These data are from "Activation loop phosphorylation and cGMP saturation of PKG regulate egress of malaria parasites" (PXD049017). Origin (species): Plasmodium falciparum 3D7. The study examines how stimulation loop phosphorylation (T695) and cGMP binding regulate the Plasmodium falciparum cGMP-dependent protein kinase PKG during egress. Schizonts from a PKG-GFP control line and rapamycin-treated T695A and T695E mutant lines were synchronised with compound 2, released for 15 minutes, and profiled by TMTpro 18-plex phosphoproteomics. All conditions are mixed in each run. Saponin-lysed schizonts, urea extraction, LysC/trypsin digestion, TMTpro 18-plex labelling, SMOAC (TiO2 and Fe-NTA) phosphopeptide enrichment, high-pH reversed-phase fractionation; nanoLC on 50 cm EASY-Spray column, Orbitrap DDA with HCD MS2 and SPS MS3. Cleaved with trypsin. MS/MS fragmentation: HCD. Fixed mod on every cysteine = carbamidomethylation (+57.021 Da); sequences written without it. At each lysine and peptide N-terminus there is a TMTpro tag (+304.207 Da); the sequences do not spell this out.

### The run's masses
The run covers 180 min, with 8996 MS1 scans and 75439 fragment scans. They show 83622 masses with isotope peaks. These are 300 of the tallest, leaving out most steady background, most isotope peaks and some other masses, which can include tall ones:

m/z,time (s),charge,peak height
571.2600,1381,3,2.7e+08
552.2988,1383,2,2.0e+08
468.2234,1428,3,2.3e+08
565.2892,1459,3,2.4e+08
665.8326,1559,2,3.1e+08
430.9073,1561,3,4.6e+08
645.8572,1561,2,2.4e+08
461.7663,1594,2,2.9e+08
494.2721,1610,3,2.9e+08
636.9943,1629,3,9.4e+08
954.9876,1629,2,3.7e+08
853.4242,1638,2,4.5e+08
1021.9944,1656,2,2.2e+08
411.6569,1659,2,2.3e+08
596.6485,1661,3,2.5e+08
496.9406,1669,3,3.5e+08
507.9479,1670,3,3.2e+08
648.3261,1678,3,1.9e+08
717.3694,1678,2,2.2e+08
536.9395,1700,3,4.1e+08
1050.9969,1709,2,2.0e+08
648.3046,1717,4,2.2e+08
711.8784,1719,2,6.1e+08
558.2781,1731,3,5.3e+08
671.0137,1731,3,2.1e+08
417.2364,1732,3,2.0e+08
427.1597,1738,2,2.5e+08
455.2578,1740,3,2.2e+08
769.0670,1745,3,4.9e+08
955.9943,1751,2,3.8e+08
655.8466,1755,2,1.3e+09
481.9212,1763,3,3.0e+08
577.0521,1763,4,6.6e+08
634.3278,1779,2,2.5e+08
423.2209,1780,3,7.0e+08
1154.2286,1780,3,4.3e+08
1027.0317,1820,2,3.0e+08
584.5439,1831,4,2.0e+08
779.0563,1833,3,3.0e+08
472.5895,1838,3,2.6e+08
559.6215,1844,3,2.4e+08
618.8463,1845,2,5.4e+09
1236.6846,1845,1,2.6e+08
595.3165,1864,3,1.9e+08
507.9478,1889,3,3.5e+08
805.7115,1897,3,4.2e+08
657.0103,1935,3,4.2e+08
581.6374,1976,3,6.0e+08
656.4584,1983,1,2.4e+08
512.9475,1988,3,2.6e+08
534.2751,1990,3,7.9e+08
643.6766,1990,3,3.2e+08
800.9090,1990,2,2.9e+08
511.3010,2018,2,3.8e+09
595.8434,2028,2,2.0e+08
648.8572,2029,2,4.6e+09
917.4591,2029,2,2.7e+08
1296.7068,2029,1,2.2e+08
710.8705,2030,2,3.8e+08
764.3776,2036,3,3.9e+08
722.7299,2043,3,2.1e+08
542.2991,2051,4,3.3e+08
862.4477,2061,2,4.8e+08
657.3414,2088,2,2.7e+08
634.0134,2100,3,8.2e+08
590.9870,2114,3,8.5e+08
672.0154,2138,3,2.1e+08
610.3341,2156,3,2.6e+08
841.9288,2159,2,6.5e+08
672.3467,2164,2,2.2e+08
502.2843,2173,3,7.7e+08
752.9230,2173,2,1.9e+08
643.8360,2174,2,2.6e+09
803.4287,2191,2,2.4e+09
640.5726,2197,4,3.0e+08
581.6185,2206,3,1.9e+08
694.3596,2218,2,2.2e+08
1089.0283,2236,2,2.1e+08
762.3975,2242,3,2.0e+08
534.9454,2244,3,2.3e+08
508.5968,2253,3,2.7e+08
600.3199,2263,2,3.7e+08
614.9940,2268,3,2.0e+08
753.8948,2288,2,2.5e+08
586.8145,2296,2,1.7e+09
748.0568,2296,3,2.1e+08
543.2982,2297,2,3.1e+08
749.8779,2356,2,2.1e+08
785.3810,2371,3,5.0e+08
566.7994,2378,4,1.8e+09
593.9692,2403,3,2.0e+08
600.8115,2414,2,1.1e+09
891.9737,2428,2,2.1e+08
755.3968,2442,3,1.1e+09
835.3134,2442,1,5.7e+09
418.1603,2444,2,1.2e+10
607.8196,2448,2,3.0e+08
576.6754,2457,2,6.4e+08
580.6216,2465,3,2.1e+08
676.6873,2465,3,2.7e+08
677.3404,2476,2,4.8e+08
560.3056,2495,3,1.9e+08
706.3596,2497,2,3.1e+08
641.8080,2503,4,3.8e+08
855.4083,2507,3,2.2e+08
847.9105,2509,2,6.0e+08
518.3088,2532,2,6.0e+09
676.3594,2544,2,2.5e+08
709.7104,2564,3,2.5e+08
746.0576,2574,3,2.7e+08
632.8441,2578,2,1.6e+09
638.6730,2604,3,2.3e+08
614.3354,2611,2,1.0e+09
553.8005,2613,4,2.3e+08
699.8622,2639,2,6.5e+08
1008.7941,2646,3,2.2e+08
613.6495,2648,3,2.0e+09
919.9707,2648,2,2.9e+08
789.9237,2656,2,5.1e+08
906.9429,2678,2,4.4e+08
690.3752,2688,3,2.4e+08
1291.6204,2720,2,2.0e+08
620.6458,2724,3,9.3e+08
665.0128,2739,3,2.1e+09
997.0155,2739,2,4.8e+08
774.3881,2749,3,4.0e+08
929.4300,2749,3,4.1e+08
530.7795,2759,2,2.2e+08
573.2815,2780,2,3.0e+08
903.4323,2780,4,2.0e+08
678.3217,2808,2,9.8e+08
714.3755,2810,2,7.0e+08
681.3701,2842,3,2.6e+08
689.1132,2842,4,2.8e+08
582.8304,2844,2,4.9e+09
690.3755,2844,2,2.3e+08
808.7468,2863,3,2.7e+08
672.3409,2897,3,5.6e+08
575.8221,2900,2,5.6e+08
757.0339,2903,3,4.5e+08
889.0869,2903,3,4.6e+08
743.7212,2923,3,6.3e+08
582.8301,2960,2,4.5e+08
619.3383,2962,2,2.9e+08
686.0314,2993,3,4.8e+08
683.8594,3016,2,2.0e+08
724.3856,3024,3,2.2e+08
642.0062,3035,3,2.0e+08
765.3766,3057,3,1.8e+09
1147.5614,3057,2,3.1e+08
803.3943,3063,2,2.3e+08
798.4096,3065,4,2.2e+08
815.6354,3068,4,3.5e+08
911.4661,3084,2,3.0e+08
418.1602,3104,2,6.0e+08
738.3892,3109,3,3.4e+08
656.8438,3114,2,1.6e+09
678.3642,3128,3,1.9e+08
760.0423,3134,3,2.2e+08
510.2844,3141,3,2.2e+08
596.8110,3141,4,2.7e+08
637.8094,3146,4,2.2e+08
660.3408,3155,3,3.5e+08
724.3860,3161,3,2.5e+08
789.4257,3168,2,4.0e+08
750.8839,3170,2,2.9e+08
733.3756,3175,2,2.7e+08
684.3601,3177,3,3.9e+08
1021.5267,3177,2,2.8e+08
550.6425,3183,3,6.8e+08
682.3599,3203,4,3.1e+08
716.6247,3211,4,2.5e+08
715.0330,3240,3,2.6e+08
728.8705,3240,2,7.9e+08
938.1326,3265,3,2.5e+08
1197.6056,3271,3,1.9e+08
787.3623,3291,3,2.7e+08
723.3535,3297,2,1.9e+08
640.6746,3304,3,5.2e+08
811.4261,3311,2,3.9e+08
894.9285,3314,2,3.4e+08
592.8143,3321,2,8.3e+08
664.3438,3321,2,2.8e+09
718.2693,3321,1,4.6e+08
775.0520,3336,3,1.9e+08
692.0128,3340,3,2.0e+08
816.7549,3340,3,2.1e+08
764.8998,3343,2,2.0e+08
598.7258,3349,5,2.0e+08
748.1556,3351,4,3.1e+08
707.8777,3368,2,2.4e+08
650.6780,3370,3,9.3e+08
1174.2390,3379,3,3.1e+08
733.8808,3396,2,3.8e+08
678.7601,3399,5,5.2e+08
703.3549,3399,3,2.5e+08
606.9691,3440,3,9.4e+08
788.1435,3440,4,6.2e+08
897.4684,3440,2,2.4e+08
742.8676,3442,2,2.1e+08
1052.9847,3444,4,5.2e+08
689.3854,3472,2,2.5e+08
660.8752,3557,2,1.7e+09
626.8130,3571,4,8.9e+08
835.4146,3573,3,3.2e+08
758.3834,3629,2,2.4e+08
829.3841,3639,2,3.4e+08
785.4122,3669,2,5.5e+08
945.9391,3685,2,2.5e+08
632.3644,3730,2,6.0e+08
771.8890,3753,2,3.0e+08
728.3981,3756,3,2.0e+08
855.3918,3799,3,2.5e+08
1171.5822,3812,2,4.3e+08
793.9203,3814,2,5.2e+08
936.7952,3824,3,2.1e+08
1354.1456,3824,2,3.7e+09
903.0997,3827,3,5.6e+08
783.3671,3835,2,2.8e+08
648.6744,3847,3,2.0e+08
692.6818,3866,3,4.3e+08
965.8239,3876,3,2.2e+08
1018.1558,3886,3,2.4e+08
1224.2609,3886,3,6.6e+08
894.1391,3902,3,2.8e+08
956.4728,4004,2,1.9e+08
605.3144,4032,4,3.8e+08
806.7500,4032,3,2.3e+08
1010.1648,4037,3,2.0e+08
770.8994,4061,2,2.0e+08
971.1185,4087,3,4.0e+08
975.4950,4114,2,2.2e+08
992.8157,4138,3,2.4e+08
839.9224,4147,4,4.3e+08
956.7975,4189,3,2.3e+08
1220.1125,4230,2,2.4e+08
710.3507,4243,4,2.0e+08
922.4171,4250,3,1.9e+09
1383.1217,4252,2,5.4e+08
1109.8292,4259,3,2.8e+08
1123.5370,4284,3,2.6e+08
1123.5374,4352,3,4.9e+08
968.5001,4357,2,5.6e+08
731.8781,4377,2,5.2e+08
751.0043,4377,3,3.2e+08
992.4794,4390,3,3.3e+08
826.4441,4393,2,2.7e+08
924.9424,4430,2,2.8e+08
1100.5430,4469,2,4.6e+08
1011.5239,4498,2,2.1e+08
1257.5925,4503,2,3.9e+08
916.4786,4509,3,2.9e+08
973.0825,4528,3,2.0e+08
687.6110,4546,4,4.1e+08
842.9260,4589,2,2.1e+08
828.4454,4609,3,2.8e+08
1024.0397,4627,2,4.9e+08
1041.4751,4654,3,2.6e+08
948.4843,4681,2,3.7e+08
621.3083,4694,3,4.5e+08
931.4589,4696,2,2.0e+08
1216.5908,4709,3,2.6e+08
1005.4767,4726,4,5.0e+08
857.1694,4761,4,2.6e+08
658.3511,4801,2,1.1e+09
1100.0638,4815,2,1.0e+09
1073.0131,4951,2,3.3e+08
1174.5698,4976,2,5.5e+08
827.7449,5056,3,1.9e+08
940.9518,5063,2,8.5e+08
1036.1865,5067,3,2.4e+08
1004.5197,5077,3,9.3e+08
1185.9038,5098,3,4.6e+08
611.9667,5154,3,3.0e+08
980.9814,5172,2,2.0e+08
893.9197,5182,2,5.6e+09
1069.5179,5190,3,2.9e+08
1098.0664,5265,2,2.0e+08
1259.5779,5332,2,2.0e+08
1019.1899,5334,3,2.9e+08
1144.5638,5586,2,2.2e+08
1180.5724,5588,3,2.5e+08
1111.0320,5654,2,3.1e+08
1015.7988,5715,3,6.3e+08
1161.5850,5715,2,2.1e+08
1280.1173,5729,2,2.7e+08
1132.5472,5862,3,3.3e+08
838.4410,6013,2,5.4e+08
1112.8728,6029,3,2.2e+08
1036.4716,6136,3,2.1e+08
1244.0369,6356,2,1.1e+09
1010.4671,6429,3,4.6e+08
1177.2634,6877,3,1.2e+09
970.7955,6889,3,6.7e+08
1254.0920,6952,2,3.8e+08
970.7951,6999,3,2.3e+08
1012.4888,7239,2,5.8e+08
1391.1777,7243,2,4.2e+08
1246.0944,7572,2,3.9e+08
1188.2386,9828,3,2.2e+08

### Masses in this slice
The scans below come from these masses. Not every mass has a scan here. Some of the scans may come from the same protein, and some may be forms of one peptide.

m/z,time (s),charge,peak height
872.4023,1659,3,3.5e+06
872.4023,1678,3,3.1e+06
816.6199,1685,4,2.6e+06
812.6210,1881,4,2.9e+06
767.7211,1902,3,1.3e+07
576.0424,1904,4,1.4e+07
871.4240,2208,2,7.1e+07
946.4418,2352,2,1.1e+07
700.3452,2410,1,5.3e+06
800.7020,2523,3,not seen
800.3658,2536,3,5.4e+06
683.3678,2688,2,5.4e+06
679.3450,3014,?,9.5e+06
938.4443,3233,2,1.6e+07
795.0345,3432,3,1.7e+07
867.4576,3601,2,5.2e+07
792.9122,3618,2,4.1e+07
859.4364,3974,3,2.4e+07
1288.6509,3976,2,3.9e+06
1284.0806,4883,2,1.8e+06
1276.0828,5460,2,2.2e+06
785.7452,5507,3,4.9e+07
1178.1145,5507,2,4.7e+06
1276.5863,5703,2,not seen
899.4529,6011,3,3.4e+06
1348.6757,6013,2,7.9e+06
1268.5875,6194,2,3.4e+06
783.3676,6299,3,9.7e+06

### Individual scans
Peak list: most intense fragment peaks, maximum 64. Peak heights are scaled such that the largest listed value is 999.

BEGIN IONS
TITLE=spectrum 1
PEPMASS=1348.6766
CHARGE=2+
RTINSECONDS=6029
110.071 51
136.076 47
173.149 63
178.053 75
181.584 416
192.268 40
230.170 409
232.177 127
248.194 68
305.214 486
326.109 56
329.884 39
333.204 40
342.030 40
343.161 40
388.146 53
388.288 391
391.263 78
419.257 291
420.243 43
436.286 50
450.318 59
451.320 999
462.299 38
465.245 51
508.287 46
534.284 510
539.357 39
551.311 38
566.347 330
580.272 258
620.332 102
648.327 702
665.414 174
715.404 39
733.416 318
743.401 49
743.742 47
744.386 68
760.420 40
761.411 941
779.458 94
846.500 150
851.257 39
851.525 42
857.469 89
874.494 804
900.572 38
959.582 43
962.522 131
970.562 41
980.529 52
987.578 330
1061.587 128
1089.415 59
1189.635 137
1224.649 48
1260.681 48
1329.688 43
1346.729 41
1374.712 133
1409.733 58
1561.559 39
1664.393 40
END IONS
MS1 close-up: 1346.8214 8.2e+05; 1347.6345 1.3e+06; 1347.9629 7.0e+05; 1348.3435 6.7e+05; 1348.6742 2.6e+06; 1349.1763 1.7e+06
Rank 1: NDNLIISDANYVS(ph)NNVDK
Certainty: firm
Source protein: Uncharacterized protein (PF3D7_1207000, Q8I5X5)
Peaks accounted for:
451.320 y1
566.347 y2
665.414 y3
779.458 y4
419.257 b1
534.284 b2
648.327 b3
761.411 b4
874.494 b5
987.578 b6
1189.635 b8
1260.681 b9
1374.712 b10
962.522 y6-H3PO4
1061.587 y7-H3PO4
1224.649 y8-H3PO4
1409.733 y10-H3PO4
743.401 b4-H2O
744.386 b4-NH3
857.469 b5-NH3
391.263 a1
620.332 a3
733.416 a4
846.500 a5
959.582 a6
1346.729 a10
343.161 internal DNL
388.146 internal SDAN
136.076 immonium Y
305.214 intact tag

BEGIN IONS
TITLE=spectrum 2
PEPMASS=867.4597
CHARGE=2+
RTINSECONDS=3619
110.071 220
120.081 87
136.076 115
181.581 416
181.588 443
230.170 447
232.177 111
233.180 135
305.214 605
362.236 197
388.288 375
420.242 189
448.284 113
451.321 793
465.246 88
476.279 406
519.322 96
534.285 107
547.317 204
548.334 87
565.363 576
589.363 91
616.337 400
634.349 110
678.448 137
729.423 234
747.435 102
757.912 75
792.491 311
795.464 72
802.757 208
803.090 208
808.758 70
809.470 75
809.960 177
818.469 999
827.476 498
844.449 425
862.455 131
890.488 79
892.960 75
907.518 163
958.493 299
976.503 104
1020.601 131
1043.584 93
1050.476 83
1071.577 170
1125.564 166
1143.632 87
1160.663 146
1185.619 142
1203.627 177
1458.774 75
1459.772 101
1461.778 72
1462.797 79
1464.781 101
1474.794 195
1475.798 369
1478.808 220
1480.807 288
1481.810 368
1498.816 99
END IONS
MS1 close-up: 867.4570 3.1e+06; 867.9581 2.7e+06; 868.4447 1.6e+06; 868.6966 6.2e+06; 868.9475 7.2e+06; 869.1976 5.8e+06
Rank 1: GNAS(ph)IDNINK
Certainty: firm
Source protein: Uncharacterized protein (PF3D7_1207000, Q8I5X5)
Peaks accounted for:
451.321 y1
565.363 y2
678.448 y3
792.491 y4
907.518 y5
1020.601 y6
362.236 b1
476.279 b2
547.317 b3
548.334 y2-NH3
890.488 y5-NH3
1160.663 y8-H3PO4
616.337 b4-H3PO4
729.423 b5-H3PO4
844.449 b6-H3PO4
958.493 b7-H3PO4
1071.577 b8-H3PO4
1185.619 b9-H3PO4
448.284 a2
519.322 a3
818.469 parent-H3PO4^2
305.214 intact tag

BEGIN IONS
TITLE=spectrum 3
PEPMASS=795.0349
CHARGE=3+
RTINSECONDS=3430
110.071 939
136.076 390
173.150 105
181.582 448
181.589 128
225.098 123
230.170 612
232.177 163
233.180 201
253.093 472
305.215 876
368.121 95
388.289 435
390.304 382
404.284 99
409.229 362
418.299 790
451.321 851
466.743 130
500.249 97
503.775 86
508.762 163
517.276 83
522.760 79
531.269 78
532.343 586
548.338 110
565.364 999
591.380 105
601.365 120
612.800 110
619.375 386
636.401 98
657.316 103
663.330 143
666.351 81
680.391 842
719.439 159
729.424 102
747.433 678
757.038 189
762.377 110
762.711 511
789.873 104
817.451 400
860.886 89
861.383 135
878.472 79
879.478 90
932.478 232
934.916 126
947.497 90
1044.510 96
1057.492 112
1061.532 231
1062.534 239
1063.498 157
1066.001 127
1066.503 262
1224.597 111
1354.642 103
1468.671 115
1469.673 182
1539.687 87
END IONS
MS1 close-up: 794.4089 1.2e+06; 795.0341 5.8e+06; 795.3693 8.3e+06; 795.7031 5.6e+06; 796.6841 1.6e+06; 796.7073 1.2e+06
Rank 1: INSQMS(ph)NYEDHDNK
Certainty: firm
Source protein: Uncharacterized protein (PF3D7_1207000, Q8I5X5)
Peaks accounted for:
451.321 y1
565.364 y2
680.391 y3
817.451 y4
409.229 y4^2
932.478 y5
466.743 y5^2
531.269 y6^2
612.800 y7^2
418.299 b1
532.343 b2
619.375 b3
747.433 b4
878.472 b5
548.338 y2-NH3
601.365 b3-H2O
729.424 b4-H2O
947.497 b6-H3PO4
1468.671 b10-H3PO4
860.886 b12-H3PO4^2
390.304 a1
591.380 a3
719.439 a4
762.377 parent-H3PO4^3
225.098 internal DH-CO
253.093 internal DH
368.121 internal DHD
110.071 immonium H
136.076 immonium Y
305.215 intact tag
861.383 b12-H3PO4^2 isotope
1469.673 b10-H3PO4 isotope

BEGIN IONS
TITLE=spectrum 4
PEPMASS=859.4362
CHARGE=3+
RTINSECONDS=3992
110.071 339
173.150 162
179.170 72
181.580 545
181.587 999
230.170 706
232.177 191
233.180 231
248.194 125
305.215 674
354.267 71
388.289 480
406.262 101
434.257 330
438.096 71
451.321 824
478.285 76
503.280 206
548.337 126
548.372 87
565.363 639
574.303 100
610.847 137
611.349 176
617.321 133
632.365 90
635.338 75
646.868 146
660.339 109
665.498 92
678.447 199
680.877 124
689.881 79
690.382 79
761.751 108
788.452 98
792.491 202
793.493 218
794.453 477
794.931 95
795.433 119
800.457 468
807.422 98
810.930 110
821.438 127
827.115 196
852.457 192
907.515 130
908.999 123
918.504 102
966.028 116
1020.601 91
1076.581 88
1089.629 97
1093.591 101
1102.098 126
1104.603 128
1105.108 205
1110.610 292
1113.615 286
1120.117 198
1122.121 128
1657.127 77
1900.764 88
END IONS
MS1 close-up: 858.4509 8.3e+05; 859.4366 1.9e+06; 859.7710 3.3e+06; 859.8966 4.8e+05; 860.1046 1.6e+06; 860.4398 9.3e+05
Against scan 2, the neutral mass is about 842.38 Da heavier. Shared peaks include scan 2's y1, y2, y3, y4, y5 and y6.
Rank 1: ES(ph)NKGNAS(ph)IDNINK
Certainty: firm
Source protein: Uncharacterized protein (PF3D7_1207000, Q8I5X5)
Peaks accounted for:
451.321 y1
565.363 y2
678.447 y3
792.491 y4
907.515 y5
1020.601 y6
434.257 b1
574.303 b4^2
548.337 y2-NH3
1089.629 y7-H3PO4
503.280 b2-H3PO4
617.321 b3-H3PO4
610.847 b6-H3PO4^2
406.262 a1
305.215 intact tag
611.349 b6-H3PO4^2 isotope

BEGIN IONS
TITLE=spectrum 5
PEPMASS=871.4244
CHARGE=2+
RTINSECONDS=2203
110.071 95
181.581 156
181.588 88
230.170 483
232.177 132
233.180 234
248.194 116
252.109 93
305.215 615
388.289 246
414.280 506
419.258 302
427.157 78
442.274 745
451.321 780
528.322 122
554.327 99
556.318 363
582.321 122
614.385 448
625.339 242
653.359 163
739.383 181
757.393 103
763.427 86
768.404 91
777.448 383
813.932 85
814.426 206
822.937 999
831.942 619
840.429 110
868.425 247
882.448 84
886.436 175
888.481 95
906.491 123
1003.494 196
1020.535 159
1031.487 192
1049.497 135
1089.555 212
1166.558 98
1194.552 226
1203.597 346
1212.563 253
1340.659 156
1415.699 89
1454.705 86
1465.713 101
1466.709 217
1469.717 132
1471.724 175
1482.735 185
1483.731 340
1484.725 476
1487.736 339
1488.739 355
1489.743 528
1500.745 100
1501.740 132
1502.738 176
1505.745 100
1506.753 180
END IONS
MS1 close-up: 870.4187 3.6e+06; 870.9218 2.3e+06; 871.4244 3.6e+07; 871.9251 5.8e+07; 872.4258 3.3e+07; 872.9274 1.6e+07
Rank 1: NYANNS(ph)NEK
Certainty: good
Source protein: Uncharacterized protein (PF3D7_1207000, Q8I5X5)
Peaks accounted for:
451.321 y1
419.258 b1
582.321 b2
653.359 b3
763.427 y4-H3PO4
554.327 a2
305.215 intact tag

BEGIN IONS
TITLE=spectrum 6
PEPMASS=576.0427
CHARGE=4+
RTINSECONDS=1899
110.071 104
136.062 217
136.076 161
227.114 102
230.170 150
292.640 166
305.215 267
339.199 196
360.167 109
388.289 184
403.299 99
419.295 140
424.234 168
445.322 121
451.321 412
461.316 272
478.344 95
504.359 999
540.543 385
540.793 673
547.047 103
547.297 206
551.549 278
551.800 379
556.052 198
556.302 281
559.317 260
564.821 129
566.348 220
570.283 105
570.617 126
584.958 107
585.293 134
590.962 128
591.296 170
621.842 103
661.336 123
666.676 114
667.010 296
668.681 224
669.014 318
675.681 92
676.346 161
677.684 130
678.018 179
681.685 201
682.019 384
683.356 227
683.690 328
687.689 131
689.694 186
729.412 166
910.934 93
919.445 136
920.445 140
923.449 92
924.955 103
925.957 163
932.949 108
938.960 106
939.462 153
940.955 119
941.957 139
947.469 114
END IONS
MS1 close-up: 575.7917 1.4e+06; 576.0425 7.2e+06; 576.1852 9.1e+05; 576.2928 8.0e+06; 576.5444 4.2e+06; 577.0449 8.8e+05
Rank 1: TRDTS(ph)NNGVSRYDK
Certainty: fair
Close rivals: TRDT(ph)SNNGVSRYDK [speculative]; T(ph)RDTSNNGVSRYDK [speculative]
The doubt is over which residue is modified.
Source protein: Uncharacterized protein (PF3D7_1207000, Q8I5X5)
Peaks accounted for under the best match:
451.321 y1
566.348 y2
729.412 y3
564.821 y7^2
621.842 y8^2
339.199 b3^2
556.302 y7-NH3^2
424.234 b5-H3PO4^2
551.549 parent-H3PO4^4
136.076 immonium Y
305.215 intact tag
551.800 parent-H3PO4^4 isotope

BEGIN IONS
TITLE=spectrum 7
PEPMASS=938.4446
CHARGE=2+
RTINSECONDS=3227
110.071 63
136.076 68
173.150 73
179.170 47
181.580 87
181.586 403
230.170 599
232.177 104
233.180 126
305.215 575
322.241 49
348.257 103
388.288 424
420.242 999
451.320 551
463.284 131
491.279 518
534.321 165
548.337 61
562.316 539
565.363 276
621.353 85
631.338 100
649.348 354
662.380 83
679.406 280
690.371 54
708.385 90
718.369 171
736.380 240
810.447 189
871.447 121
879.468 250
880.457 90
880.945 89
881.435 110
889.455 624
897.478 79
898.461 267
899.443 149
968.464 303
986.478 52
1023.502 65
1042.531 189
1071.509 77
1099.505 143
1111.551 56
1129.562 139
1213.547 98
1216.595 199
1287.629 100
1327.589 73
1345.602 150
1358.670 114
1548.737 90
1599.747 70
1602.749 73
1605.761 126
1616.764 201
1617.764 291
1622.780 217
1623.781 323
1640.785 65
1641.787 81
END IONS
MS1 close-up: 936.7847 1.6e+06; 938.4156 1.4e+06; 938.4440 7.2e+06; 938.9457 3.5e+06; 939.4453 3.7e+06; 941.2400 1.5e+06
Rank 1: DAASSYS(ph)MNNK
Certainty: firm
Source protein: Uncharacterized protein (PF3D7_1207000, Q8I5X5)
Peaks accounted for:
451.320 y1
565.363 y2
679.406 y3
810.447 y4
420.242 b1
491.279 b2
562.316 b3
649.348 b4
736.380 b5
899.443 b6
548.337 y2-NH3
662.380 y3-NH3
879.468 y5-H3PO4
1042.531 y6-H3PO4
1129.562 y7-H3PO4
1216.595 y8-H3PO4
1287.629 y9-H3PO4
1358.670 y10-H3PO4
631.338 b4-H2O
718.369 b5-H2O
881.435 b6-H2O
968.464 b7-H3PO4
1099.505 b8-H3PO4
1213.547 b9-H3PO4
1327.589 b10-H3PO4
463.284 a2
534.321 a3
621.353 a4
708.385 a5
871.447 a6
889.455 parent-H3PO4^2
136.076 immonium Y
305.215 intact tag

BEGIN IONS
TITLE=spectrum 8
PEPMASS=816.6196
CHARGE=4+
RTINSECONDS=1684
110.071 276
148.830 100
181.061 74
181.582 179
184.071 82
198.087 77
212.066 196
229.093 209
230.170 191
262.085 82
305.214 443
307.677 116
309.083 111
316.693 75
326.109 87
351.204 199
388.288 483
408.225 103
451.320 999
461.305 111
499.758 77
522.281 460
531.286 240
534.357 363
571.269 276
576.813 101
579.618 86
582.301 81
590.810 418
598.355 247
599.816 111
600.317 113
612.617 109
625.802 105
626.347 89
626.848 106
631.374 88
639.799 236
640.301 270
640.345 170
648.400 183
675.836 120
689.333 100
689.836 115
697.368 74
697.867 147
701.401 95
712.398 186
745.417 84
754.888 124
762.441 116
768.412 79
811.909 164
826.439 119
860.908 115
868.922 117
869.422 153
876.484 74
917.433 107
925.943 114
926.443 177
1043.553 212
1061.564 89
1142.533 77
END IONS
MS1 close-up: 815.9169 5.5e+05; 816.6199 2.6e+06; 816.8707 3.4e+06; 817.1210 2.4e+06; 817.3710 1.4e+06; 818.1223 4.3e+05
Rank 1: GRNS(ph)NLDHVNNNDNM(ox)NNNNNM(ox)K
Certainty: firm
Source protein: Uncharacterized protein (PF3D7_1207000, Q8I5X5)
Peaks accounted for:
451.320 y1
598.355 y2
712.398 y3
826.439 y4
316.693 b3^2
571.269 b7^2
639.799 b8^2
689.333 b9^2
534.357 y2-CH4SO
648.400 y3-CH4SO
762.441 y4-CH4SO
876.484 y5-CH4SO
701.401 b4-H3PO4
351.204 b4-H3PO4^2
408.225 b5-H3PO4^2
1043.553 b7-H3PO4
522.281 b7-H3PO4^2
590.810 b8-H3PO4^2
640.345 b9-H3PO4^2
697.368 b10-H3PO4^2
868.922 b13-H3PO4^2
925.943 b14-H3PO4^2
229.093 internal NN
262.085 internal NM(ox)
110.071 immonium H
305.214 intact tag
640.301 b8^2 isotope
689.836 b9^2 isotope
869.422 b13-H3PO4^2 isotope
926.443 b14-H3PO4^2 isotope

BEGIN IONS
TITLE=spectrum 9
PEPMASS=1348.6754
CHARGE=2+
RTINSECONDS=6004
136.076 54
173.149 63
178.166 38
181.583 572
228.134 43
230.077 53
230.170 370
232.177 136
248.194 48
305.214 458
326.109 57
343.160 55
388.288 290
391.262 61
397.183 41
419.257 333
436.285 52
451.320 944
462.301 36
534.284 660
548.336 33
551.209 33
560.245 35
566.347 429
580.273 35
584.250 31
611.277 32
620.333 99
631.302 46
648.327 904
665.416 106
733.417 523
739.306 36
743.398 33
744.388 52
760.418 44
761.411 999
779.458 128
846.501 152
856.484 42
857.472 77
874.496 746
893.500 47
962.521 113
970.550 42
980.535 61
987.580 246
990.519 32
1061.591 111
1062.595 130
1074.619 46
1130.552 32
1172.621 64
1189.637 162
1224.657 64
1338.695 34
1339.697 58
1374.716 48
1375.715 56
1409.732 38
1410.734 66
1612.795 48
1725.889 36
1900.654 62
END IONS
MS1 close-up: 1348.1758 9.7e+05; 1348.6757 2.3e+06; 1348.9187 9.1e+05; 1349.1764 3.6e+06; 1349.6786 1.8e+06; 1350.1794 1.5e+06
Same precursor as scan 1 and at about the same time. Shared peaks include scan 1's b5, b6, b8, b10, y1, y2, y3 and y4.
Rank 1: NDNLIISDANYVS(ph)NNVDK
Certainty: firm
Source protein: Uncharacterized protein (PF3D7_1207000, Q8I5X5)
Peaks accounted for:
451.320 y1
566.347 y2
665.416 y3
779.458 y4
893.500 y5
419.257 b1
534.284 b2
648.327 b3
761.411 b4
874.496 b5
987.580 b6
1074.619 b7
1189.637 b8
1374.716 b10
548.336 y2-H2O
962.521 y6-H3PO4
1061.591 y7-H3PO4
1224.657 y8-H3PO4
1338.695 y9-H3PO4
1409.732 y10-H3PO4
1130.552 y17-H2O^2
631.302 b3-NH3
743.398 b4-H2O
744.388 b4-NH3
856.484 b5-H2O
857.472 b5-NH3
970.550 b6-NH3
1172.621 b8-NH3
391.262 a1
620.333 a3
733.417 a4
846.501 a5
228.134 internal NL
230.077 internal DN
343.160 internal DNL
136.076 immonium Y
305.214 intact tag
1062.595 y7-H3PO4 isotope
1375.715 b10 isotope

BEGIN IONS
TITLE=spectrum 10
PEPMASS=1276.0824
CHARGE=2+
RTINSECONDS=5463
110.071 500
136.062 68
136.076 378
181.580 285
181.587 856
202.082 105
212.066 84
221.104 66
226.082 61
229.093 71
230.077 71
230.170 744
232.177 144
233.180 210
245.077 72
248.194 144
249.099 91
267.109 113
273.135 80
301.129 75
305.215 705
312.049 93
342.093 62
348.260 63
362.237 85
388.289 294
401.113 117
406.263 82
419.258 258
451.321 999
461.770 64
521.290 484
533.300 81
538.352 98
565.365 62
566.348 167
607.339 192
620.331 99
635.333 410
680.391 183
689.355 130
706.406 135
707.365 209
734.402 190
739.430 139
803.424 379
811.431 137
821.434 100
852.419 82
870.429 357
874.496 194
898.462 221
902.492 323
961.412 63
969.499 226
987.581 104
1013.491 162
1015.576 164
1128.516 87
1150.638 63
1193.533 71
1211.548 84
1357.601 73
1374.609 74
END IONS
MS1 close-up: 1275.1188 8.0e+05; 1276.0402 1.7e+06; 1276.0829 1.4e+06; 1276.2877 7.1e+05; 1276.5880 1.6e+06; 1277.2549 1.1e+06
Rank 1: TDNVS(ph)VIYM(ox)DDSMNDK
Certainty: firm
Source protein: Uncharacterized protein (PF3D7_1207000, Q8I5X5)
Peaks accounted for:
451.321 y1
566.348 y2
680.391 y3
811.431 y4
898.462 y5
1013.491 y6
1128.516 y7
406.263 b1
521.290 b2
635.333 b3
734.402 b4
1211.548 y8-CH4SO
803.424 b5-H3PO4
902.492 b6-H3PO4
1015.576 b7-H3PO4
607.339 a3
706.406 a4
136.076 immonium Y
305.215 intact tag

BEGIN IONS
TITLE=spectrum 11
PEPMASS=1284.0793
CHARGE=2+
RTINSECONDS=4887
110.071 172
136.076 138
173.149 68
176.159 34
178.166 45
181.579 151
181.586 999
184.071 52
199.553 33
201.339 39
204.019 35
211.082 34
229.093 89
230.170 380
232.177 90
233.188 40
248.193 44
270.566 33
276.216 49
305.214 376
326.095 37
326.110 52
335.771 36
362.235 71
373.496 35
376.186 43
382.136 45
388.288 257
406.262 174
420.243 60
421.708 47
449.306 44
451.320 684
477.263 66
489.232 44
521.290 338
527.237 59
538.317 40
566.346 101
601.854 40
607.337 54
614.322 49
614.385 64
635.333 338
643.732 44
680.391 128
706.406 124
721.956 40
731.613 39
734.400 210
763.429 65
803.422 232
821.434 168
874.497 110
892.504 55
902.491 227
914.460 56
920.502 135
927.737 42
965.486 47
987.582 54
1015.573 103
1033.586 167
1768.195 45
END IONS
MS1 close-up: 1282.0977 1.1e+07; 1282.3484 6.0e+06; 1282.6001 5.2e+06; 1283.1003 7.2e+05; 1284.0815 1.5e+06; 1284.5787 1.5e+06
Relative to scan 10, the neutral mass is about 15.99 Da heavier. The peaks in common include scan 10's b1, b2, b3, b4, y1, y2 and y3. Moved by the same mass: that scan's y5 to 914.460.
Rank 1: TDNVSVIY(ph)M(ox)DDSM(ox)NDK
Certainty: good
Source protein: Uncharacterized protein (PF3D7_1207000, Q8I5X5)
Peaks accounted for:
451.320 y1
566.346 y2
680.391 y3
914.460 y5
406.262 b1
521.290 b2
635.333 b3
734.400 b4
821.434 b5
920.502 b6
1033.586 b7
763.429 y4-CH4SO
965.486 y6-CH4SO
803.422 b5-H2O
902.491 b6-H2O
1015.573 b7-H2O
607.337 a3
706.406 a4
892.504 a6
136.076 immonium Y
305.214 intact tag

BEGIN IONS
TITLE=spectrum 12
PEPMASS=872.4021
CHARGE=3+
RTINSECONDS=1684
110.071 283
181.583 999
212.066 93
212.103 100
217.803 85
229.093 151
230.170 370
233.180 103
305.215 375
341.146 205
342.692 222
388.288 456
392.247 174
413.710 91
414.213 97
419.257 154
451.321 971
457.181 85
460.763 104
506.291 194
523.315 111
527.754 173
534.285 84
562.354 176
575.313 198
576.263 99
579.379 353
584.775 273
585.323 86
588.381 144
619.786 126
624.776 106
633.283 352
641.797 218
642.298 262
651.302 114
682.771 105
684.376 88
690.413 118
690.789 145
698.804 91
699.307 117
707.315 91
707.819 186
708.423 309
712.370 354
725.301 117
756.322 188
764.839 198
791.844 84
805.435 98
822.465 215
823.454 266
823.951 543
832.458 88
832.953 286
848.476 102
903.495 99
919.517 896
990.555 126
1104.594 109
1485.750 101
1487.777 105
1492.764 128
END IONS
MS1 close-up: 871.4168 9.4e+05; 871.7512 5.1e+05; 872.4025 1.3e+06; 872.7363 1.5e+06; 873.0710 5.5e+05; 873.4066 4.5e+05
Rank 1: SNS(ph)HNNNNNMNAPNEQK
Certainty: firm
Source protein: Uncharacterized protein (PF3D7_1207000, Q8I5X5)
Peaks accounted for:
451.321 y1
579.379 y2
708.423 y3
822.465 y4
919.517 y5
990.555 y6
1104.594 y7
392.247 b1
506.291 b2
690.789 b9^2
562.354 y2-NH3
690.413 y3-H2O
805.435 y4-NH3
575.313 b3-H3PO4
712.370 b4-H3PO4
413.710 b5-H3PO4^2
527.754 b7-H3PO4^2
584.775 b8-H3PO4^2
641.797 b9-H3PO4^2
707.315 b10-H3PO4^2
212.103 internal PN
229.093 internal NN
341.146 internal PNE
457.181 internal NNNN
110.071 immonium H
305.215 intact tag
414.213 b5-H3PO4^2 isotope
642.298 b9-H3PO4^2 isotope

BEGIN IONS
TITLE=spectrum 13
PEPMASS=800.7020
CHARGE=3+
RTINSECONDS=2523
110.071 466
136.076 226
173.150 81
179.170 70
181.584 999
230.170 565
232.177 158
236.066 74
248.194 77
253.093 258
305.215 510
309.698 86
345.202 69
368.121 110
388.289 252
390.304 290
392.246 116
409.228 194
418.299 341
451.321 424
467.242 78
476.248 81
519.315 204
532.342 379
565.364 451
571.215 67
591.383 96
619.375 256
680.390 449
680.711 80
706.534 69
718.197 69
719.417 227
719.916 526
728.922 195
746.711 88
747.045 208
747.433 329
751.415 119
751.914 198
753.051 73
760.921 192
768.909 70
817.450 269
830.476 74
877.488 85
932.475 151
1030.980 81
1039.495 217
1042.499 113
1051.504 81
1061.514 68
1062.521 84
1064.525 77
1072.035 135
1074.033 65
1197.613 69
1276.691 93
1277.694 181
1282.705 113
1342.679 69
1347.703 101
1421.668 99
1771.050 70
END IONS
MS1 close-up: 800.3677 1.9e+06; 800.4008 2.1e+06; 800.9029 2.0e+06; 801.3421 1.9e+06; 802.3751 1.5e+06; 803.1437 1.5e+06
Rank 1: INSQM(ox)S(ph)NYEDHDNK selected as M+1
Certainty: fair
Close rivals: INSQM(ox)SNY(ph)EDHDNK selected as M+1 [speculative]
The doubt is over which residue is modified.
Source protein: Uncharacterized protein (PF3D7_1207000, Q8I5X5)
Peaks accounted for under the best match:
451.321 y1
565.364 y2
680.390 y3
817.450 y4
409.228 y4^2
932.475 y5
1061.514 y6
418.299 b1
532.342 b2
619.375 b3
747.433 b4
390.304 a1
591.383 a3
368.121 internal DHD
110.071 immonium H
136.076 immonium Y
305.215 intact tag
1062.521 y6 isotope

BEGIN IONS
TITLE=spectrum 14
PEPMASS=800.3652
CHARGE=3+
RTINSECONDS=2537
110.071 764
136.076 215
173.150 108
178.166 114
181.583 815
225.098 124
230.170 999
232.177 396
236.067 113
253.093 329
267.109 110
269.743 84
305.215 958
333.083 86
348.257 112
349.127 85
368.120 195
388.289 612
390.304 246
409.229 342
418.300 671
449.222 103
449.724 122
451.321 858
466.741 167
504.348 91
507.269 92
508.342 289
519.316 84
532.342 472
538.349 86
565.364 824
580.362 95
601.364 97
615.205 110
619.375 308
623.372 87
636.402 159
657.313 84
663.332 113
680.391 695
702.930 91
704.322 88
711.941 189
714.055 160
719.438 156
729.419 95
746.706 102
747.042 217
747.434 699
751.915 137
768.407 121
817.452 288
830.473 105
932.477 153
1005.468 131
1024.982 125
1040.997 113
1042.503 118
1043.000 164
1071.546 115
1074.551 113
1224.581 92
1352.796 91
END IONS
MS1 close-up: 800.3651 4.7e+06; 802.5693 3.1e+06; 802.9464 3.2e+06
Relative to scan 3, the neutral mass is about 15.99 Da heavier. The peaks in common include scan 3's b4, y1, y2, y3, y4, y4^2, y5 and y5^2.
Rank 1: INSQM(ox)S(ph)NYEDHDNK
Certainty: firm
Source protein: Uncharacterized protein (PF3D7_1207000, Q8I5X5)
Peaks accounted for:
451.321 y1
565.364 y2
680.391 y3
817.452 y4
409.229 y4^2
932.477 y5
466.741 y5^2
1224.581 y7
418.300 b1
532.342 b2
619.375 b3
747.434 b4
704.322 y9-H3PO4^2
601.364 b3-H2O
729.419 b4-H2O
830.473 b5-CH4SO
390.304 a1
504.348 a2
719.438 a4
225.098 internal DH-CO
253.093 internal DH
368.120 internal DHD
110.071 immonium H
136.076 immonium Y
305.215 intact tag

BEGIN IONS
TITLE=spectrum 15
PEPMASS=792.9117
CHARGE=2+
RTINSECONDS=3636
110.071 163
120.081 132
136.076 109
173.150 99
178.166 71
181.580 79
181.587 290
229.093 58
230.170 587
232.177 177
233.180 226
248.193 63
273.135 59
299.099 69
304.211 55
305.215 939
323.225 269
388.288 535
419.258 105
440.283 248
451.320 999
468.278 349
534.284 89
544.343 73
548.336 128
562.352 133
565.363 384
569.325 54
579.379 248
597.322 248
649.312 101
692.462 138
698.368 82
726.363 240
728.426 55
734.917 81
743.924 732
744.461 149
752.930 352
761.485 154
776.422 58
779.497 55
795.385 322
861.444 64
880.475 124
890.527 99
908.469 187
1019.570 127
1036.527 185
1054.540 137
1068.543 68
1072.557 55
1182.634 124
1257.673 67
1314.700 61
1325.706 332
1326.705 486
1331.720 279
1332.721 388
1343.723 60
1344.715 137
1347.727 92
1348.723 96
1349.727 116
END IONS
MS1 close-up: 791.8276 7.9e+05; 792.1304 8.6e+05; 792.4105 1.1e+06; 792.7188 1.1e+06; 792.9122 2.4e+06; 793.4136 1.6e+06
Rank 1: YEES(ph)IQK
Certainty: firm
Source protein: Uncharacterized protein (PF3D7_1207000, Q8I5X5)
Peaks accounted for:
451.320 y1
579.379 y2
692.462 y3
468.278 b1
597.322 b2
726.363 b3
562.352 y2-NH3
761.485 y4-H3PO4
890.527 y5-H3PO4
1019.570 y6-H3PO4
795.385 b4-H3PO4
908.469 b5-H3PO4
1036.527 b6-H3PO4
440.283 a1
569.325 a2
698.368 a3
743.924 parent-H3PO4^2
136.076 immonium Y
305.215 intact tag

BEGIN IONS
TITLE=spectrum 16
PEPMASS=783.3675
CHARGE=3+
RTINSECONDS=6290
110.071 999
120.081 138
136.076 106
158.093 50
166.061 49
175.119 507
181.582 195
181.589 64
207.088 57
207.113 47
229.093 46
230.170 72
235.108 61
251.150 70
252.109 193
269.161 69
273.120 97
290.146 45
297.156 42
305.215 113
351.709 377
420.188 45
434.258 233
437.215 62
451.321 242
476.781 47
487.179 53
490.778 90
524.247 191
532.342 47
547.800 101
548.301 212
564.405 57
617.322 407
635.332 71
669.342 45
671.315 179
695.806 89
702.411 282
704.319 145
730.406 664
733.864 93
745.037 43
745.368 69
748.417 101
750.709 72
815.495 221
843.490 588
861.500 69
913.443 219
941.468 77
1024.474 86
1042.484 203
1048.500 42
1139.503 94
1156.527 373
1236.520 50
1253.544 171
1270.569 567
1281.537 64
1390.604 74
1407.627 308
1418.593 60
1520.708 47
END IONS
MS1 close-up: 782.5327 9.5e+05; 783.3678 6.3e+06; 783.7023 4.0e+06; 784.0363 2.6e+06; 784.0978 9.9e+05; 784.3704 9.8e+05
Rank 1: ENS(ph)LIHNNEELFSFDR
Certainty: firm
Source protein: Uncharacterized protein (PF3D7_1207000, Q8I5X5)
Peaks accounted for:
175.119 y1
290.146 y2
437.215 y3
524.247 y4
671.315 y5
913.443 y7
1042.484 y8
1156.527 y9
1270.569 y10
1407.627 y11
704.319 y11^2
1520.708 y12
434.258 b1
548.301 b2
941.468 b5
158.093 y1-NH3
273.120 y2-NH3
420.188 y3-NH3
1024.474 y8-H2O
1139.503 y9-NH3
1253.544 y10-NH3
1390.604 y11-NH3
695.806 y11-NH3^2
617.322 b3-H3PO4
730.406 b4-H3PO4
843.490 b5-H3PO4
490.778 b6-H3PO4^2
547.800 b7-H3PO4^2
669.342 b9-H3PO4^2
733.864 b10-H3PO4^2
750.709 parent-H3PO4^3
207.113 internal FS-CO
229.093 internal NN
235.108 internal FS
251.150 internal IH
252.109 internal HN
487.179 internal NNEE
110.071 immonium H
120.081 immonium F
305.215 intact tag

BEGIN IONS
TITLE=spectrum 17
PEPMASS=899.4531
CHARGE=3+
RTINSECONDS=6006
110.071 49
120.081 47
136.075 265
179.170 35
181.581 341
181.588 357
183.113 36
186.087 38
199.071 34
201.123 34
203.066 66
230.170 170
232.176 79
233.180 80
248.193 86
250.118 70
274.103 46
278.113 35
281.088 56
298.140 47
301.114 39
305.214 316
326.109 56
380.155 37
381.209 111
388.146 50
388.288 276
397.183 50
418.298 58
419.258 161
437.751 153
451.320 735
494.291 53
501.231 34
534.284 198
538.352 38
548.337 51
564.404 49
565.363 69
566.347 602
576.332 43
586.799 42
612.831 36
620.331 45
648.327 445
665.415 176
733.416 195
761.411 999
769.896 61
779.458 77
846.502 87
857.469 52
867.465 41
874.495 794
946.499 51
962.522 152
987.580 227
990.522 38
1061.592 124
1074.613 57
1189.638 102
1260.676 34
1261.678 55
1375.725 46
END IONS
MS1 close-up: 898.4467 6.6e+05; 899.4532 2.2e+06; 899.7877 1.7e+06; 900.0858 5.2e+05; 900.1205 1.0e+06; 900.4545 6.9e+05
The same neutral mass as scan 1, in a different charge state and at about the same time. The peaks in common include scan 1's b5, b6, b8, b9, y1, y2, y3 and y4.
Rank 1: NDNLIISDANYVS(ph)NNVDK
Certainty: firm
Source protein: Uncharacterized protein (PF3D7_1207000, Q8I5X5)
Peaks accounted for:
451.320 y1
566.347 y2
665.415 y3
779.458 y4
419.258 b1
534.284 b2
648.327 b3
761.411 b4
874.495 b5
987.580 b6
1074.613 b7
1189.638 b8
1260.676 b9
548.337 y2-H2O
962.522 y6-H3PO4
1061.592 y7-H3PO4
612.831 y8-H3PO4^2
857.469 b5-NH3
620.331 a3
733.416 a4
846.502 a5
183.113 internal IS-H2O
186.087 internal AN
201.123 internal IS
203.066 internal SD
250.118 internal NY-CO
274.103 internal SDA
278.113 internal NY
301.114 internal DAN
388.146 internal SDAN
136.075 immonium Y
305.214 intact tag

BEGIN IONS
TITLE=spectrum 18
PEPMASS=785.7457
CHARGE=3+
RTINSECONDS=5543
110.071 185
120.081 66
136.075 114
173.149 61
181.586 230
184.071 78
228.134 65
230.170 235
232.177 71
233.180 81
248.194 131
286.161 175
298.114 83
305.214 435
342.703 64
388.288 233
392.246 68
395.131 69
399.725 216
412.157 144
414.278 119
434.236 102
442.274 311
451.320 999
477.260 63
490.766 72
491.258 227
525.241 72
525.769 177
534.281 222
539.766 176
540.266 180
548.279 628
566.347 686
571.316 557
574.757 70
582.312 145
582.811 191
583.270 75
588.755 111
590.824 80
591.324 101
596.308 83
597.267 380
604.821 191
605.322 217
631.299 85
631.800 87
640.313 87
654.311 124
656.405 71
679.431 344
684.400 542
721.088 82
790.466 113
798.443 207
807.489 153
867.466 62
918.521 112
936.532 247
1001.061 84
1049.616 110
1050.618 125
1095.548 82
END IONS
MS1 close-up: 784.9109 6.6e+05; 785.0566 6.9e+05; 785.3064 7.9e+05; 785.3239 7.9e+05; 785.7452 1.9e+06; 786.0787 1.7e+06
Rank 1: HEINS(ph)NNIIEQLDK
Certainty: firm
Source protein: Uncharacterized protein (PF3D7_1207000, Q8I5X5)
Peaks accounted for:
451.320 y1
566.347 y2
679.431 y3
807.489 y4
936.532 y5
1049.616 y6
442.274 b1
571.316 b2
286.161 b2^2
684.400 b3
342.703 b3^2
798.443 b4
399.725 b4^2
597.267 b7^2
790.466 y4-NH3
918.521 y5-H2O
867.466 b5-H3PO4
434.236 b5-H3PO4^2
491.258 b6-H3PO4^2
1095.548 b7-H3PO4
548.279 b7-H3PO4^2
588.755 b7-NH3^2
604.821 b8-H3PO4^2
414.278 a1
656.405 a3
228.134 internal IN
395.131 internal INS(ph)
110.071 immonium H
305.214 intact tag
605.322 b8-H3PO4^2 isotope
1050.618 y6 isotope

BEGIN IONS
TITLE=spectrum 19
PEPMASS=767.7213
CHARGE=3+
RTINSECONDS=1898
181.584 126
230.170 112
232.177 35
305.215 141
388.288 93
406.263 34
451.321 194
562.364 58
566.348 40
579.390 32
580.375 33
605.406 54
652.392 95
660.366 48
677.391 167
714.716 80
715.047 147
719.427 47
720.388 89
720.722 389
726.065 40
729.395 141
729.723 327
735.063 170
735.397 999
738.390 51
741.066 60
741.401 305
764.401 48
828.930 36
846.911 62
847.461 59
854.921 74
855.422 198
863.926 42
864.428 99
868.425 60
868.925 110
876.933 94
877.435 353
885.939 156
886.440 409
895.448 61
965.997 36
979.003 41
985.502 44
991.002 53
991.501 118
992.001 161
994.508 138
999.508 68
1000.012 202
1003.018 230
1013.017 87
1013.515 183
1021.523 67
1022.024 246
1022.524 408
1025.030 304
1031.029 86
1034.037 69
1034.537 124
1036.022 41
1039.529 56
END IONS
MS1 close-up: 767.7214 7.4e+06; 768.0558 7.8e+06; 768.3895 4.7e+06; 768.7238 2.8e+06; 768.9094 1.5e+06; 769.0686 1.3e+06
Rank 1: TRDTS(ph)NNGVSRYDK
Certainty: tentative
Close rivals: TRDTSNNGVS(ph)RYDK [speculative]; TRDT(ph)SNNGVSRYDK [speculative]
The doubt is over which residue is modified.
Source protein: Uncharacterized protein (PF3D7_1207000, Q8I5X5)
Peaks accounted for under the best match:
451.321 y1
566.348 y2
406.263 b1
562.364 b2
677.391 b3
660.366 b3-NH3
847.461 b5-H3PO4
876.933 b13-H3PO4^2
735.063 parent-H3PO4^3
305.215 intact tag

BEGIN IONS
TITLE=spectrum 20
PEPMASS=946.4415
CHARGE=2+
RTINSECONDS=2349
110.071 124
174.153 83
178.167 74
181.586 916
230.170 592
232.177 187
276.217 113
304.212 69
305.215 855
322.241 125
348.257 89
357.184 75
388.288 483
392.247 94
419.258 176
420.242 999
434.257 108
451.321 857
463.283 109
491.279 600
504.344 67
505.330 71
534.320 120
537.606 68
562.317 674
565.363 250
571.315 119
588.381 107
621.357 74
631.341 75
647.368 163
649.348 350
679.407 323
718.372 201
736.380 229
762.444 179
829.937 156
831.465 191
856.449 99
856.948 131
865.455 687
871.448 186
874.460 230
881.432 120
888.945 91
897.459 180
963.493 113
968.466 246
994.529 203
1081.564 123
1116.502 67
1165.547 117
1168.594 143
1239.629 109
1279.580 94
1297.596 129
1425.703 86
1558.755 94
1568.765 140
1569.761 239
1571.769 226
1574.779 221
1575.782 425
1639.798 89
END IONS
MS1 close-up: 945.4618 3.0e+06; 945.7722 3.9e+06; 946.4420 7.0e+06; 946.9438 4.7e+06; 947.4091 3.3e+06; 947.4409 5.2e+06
Against scan 7, this peptide measures about 15.99 Da heavier. The peaks in common include scan 7's b1, b2, b3, b4, b5, y1, y2 and y3.
Rank 1: DAASSYS(ph)M(ox)NNK
Certainty: firm
Source protein: Uncharacterized protein (PF3D7_1207000, Q8I5X5)
Peaks accounted for:
451.321 y1
565.363 y2
679.407 y3
420.242 b1
491.279 b2
562.317 b3
649.348 b4
736.380 b5
762.444 y4-CH4SO
631.341 b4-H2O
718.372 b5-H2O
881.432 b6-H2O
968.466 b7-H3PO4
392.247 a1
463.283 a2
534.320 a3
621.357 a4
897.459 parent-H3PO4^2
305.215 intact tag

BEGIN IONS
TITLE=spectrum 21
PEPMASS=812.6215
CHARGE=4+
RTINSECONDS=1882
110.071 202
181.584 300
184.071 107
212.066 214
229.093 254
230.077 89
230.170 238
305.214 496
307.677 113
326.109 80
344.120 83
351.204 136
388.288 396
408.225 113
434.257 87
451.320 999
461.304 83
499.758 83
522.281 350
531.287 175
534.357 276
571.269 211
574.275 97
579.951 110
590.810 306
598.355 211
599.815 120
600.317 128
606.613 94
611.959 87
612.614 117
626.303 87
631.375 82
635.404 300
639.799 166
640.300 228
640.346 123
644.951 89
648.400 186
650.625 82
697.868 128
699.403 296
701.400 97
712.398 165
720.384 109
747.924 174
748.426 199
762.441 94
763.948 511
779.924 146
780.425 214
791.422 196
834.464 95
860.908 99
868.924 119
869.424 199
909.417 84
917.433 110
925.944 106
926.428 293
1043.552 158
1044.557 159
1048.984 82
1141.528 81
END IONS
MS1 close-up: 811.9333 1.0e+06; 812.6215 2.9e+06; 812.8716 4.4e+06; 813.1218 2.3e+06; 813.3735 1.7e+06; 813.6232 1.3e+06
Relative to scan 8, the neutral mass is about 15.99 Da lighter. Shared peaks include scan 8's b7^2, b8^2, y1, y2 and y3.
Rank 1: GRNS(ph)NLDHVNNNDNMNNNNNM(ox)K
Certainty: good
Source protein: Uncharacterized protein (PF3D7_1207000, Q8I5X5)
Peaks accounted for:
451.320 y1
598.355 y2
712.398 y3
1141.528 b7
571.269 b7^2
639.799 b8^2
534.357 y2-CH4SO
648.400 y3-CH4SO
762.441 y4-CH4SO
701.400 b4-H3PO4
351.204 b4-H3PO4^2
408.225 b5-H3PO4^2
1043.552 b7-H3PO4
522.281 b7-H3PO4^2
590.810 b8-H3PO4^2
640.346 b9-H3PO4^2
868.924 b13-H3PO4^2
925.944 b14-H3PO4^2
344.120 internal NND
110.071 immonium H
305.214 intact tag
640.300 b8^2 isotope
869.424 b13-H3PO4^2 isotope
1044.557 b7-H3PO4 isotope

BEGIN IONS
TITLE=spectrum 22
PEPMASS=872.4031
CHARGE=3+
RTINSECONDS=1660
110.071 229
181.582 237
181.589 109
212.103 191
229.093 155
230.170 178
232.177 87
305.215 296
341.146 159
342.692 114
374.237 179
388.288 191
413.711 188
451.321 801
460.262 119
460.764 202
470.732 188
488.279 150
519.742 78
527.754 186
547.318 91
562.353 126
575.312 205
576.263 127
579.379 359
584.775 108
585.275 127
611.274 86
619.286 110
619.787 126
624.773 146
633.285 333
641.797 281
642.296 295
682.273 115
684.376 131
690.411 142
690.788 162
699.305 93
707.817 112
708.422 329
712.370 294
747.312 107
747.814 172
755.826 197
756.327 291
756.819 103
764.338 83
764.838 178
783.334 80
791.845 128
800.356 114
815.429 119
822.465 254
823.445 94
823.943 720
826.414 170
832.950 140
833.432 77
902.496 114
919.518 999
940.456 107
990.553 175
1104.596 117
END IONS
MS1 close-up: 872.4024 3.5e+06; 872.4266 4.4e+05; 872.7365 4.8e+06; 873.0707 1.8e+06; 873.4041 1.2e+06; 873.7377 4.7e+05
Same precursor as scan 12 and at about the same time. A modification may sit on another residue here, which would move the fragments between the two sites. The peaks in common include scan 12's b9^2, y1, y2, y3, y4, y5, y6 and y7.
Rank 1: S(ph)NSHNNNNNMNAPNEQK
Certainty: good
Close rivals: SNS(ph)HNNNNNMNAPNEQK [speculative]
The doubt is over which residue is modified.
Source protein: Uncharacterized protein (PF3D7_1207000, Q8I5X5)
Peaks accounted for under the best match:
451.321 y1
579.379 y2
708.422 y3
822.465 y4
919.518 y5
460.262 y5^2
990.553 y6
1104.596 y7
690.788 b9^2
562.353 y2-NH3
690.411 y3-H2O
902.496 y5-NH3
488.279 b2-H3PO4
575.312 b3-H3PO4
712.370 b4-H3PO4
826.414 b5-H3PO4
413.711 b5-H3PO4^2
940.456 b6-H3PO4
470.732 b6-H3PO4^2
527.754 b7-H3PO4^2
584.775 b8-H3PO4^2
641.797 b9-H3PO4^2
682.273 b9-NH3^2
764.338 b11-H3PO4^2
212.103 internal PN
229.093 internal NN
341.146 internal PNE
110.071 immonium H
305.215 intact tag
585.275 b8-H3PO4^2 isotope
642.296 b9-H3PO4^2 isotope

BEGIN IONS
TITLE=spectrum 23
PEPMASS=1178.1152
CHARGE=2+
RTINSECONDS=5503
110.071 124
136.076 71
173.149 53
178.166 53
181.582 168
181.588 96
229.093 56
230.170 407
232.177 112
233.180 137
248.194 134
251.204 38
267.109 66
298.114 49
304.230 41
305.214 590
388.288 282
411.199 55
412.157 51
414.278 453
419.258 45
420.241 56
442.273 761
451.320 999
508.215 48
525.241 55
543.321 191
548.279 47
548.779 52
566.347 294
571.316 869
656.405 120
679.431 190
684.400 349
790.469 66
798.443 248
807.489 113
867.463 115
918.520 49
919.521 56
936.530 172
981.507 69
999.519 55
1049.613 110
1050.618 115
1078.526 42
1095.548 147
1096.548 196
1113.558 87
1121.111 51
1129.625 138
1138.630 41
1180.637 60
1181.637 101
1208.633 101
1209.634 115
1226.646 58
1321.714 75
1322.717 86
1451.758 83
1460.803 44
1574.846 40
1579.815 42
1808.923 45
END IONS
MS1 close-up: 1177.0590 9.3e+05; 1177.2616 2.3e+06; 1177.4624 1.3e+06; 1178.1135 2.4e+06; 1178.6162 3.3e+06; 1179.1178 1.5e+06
Same neutral mass as scan 18, at another charge. Shared peaks include scan 18's b3, b4, y1, y2, y3, y4, y5 and y6.
Rank 1: HEINS(ph)NNIIEQLDK
Certainty: firm
Source protein: Uncharacterized protein (PF3D7_1207000, Q8I5X5)
Peaks accounted for:
451.320 y1
566.347 y2
679.431 y3
807.489 y4
936.530 y5
1049.613 y6
442.273 b1
571.316 b2
684.400 b3
798.443 b4
790.469 y4-NH3
918.520 y5-H2O
867.463 b5-H3PO4
981.507 b6-H3PO4
1095.548 b7-H3PO4
548.279 b7-H3PO4^2
1208.633 b8-H3PO4
1321.714 b9-H3PO4
414.278 a1
543.321 a2
656.405 a3
229.093 internal NN
110.071 immonium H
305.214 intact tag
548.779 b7-H3PO4^2 isotope
919.521 y5-H2O isotope
1050.618 y6 isotope
1096.548 b7-H3PO4 isotope
1209.634 b8-H3PO4 isotope
1322.717 b9-H3PO4 isotope

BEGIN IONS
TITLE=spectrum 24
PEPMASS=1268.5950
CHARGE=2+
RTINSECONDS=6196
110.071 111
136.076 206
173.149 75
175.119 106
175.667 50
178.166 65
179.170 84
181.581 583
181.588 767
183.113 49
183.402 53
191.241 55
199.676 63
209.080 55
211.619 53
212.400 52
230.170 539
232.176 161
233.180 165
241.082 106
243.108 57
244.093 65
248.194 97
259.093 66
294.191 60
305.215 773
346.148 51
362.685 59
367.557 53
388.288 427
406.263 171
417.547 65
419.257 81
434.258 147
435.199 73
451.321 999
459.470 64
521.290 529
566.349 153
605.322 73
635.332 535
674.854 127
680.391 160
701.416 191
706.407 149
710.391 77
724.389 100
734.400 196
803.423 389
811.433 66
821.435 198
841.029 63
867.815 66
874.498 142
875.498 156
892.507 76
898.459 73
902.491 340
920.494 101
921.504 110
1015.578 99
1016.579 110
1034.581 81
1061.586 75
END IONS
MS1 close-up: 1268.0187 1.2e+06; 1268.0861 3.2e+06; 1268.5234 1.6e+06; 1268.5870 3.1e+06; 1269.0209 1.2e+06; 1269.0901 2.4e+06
Rank 1: TDNVSVIY(ph)MDDSMNDK selected as M+1
Certainty: tentative
Close rivals: TDNVS(ph)VIYMDDSMNDK selected as M+1 [speculative]
The doubt is over which residue is modified.
Source protein: Uncharacterized protein (PF3D7_1207000, Q8I5X5)
Peaks accounted for under the best match:
451.321 y1
566.349 y2
680.391 y3
811.433 y4
898.459 y5
406.263 b1
521.290 b2
635.332 b3
734.400 b4
821.435 b5
920.494 b6
803.423 b5-H2O
902.491 b6-H2O
1015.578 b7-H2O
706.407 a4
892.507 a6
136.076 immonium Y
305.215 intact tag
921.504 b6 isotope
1016.579 b7-H2O isotope

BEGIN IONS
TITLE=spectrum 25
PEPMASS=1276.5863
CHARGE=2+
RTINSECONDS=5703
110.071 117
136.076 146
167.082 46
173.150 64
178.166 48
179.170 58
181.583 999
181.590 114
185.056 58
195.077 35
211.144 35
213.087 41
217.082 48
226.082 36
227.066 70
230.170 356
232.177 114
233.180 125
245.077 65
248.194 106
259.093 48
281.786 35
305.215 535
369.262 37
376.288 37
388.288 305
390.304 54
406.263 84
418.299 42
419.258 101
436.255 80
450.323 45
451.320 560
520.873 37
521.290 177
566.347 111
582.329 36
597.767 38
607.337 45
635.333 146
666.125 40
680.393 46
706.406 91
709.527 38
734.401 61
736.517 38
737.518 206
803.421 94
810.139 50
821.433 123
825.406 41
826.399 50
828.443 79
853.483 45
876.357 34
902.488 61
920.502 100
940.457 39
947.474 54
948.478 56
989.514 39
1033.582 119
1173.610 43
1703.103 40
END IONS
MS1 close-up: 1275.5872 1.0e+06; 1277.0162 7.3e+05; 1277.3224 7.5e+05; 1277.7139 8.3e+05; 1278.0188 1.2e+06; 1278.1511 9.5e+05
Rank 1: TDNVSVIYM(ox)DDS(ph)MNDK selected as M+1
Certainty: tentative
Close rivals: TDNVSVIY(ph)M(ox)DDSMNDK selected as M+1 [speculative]; TDNVSVIY(ph)MDDSM(ox)NDK selected as M+1 [speculative]
The doubt is over which residue is modified.
Source protein: Uncharacterized protein (PF3D7_1207000, Q8I5X5)
Peaks accounted for under the best match:
451.320 y1
566.347 y2
680.393 y3
406.263 b1
521.290 b2
635.333 b3
734.401 b4
821.433 b5
920.502 b6
1033.582 b7
803.421 b5-H2O
902.488 b6-H2O
607.337 a3
706.406 a4
136.076 immonium Y
305.215 intact tag

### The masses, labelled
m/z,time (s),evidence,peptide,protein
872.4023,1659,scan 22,S(ph)NSHNNNNNMNAPNEQK (site uncertain),Uncharacterized protein (Q8I5X5)
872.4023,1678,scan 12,SNS(ph)HNNNNNMNAPNEQK,Uncharacterized protein (Q8I5X5)
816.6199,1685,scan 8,GRNS(ph)NLDHVNNNDNM(ox)NNNNNM(ox)K,Uncharacterized protein (Q8I5X5)
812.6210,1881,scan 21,GRNS(ph)NLDHVNNNDNMNNNNNM(ox)K,Uncharacterized protein (Q8I5X5)
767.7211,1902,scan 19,TRDTS(ph)NNGVSRYDK (site uncertain),Uncharacterized protein (Q8I5X5)
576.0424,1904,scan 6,TRDTS(ph)NNGVSRYDK (site uncertain),Uncharacterized protein (Q8I5X5)
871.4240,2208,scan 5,NYANNS(ph)NEK,Uncharacterized protein (Q8I5X5)
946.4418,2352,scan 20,DAASSYS(ph)M(ox)NNK,Uncharacterized protein (Q8I5X5)
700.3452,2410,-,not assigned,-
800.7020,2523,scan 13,INSQM(ox)S(ph)NYEDHDNK selected as M+1 (site uncertain),Uncharacterized protein (Q8I5X5)
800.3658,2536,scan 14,INSQM(ox)S(ph)NYEDHDNK,Uncharacterized protein (Q8I5X5)
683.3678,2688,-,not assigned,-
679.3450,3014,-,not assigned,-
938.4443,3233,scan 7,DAASSYS(ph)MNNK,Uncharacterized protein (Q8I5X5)
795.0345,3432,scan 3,INSQMS(ph)NYEDHDNK,Uncharacterized protein (Q8I5X5)
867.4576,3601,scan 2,GNAS(ph)IDNINK,Uncharacterized protein (Q8I5X5)
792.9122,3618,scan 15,YEES(ph)IQK,Uncharacterized protein (Q8I5X5)
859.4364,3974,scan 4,ES(ph)NKGNAS(ph)IDNINK,Uncharacterized protein (Q8I5X5)
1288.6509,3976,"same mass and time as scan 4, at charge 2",ES(ph)NKGNAS(ph)IDNINK,Uncharacterized protein (Q8I5X5)
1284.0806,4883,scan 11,TDNVSVIY(ph)M(ox)DDSM(ox)NDK,Uncharacterized protein (Q8I5X5)
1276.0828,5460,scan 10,TDNVS(ph)VIYM(ox)DDSMNDK,Uncharacterized protein (Q8I5X5)
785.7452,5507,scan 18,HEINS(ph)NNIIEQLDK,Uncharacterized protein (Q8I5X5)
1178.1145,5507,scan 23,HEINS(ph)NNIIEQLDK,Uncharacterized protein (Q8I5X5)
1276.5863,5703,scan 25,TDNVSVIYM(ox)DDS(ph)MNDK selected as M+1 (site uncertain),Uncharacterized protein (Q8I5X5)
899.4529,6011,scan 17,NDNLIISDANYVS(ph)NNVDK,Uncharacterized protein (Q8I5X5)
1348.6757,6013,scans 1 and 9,NDNLIISDANYVS(ph)NNVDK,Uncharacterized protein (Q8I5X5)
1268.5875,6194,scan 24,TDNVSVIY(ph)MDDSMNDK selected as M+1 (site uncertain),Uncharacterized protein (Q8I5X5)
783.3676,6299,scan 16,ENS(ph)LIHNNEELFSFDR,Uncharacterized protein (Q8I5X5)

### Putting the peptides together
- Scans 1, 2, 3, 4, 5, 6, 7, 8, 9, 10, 11, 12, 13, 14, 15, 16, 17, 18, 19, 20, 21, 22, 23, 24 and 25: 13 peptides of Uncharacterized protein (PF3D7_1207000, Q8I5X5). These scans cover residues 617-630, 677-698, 833-848, 1265-1271, 1675-1703, 1721-1736, 2022-2035, 2073-2081, 2357-2370, 2522-2538 and 2580-2593 of its 2612 residues.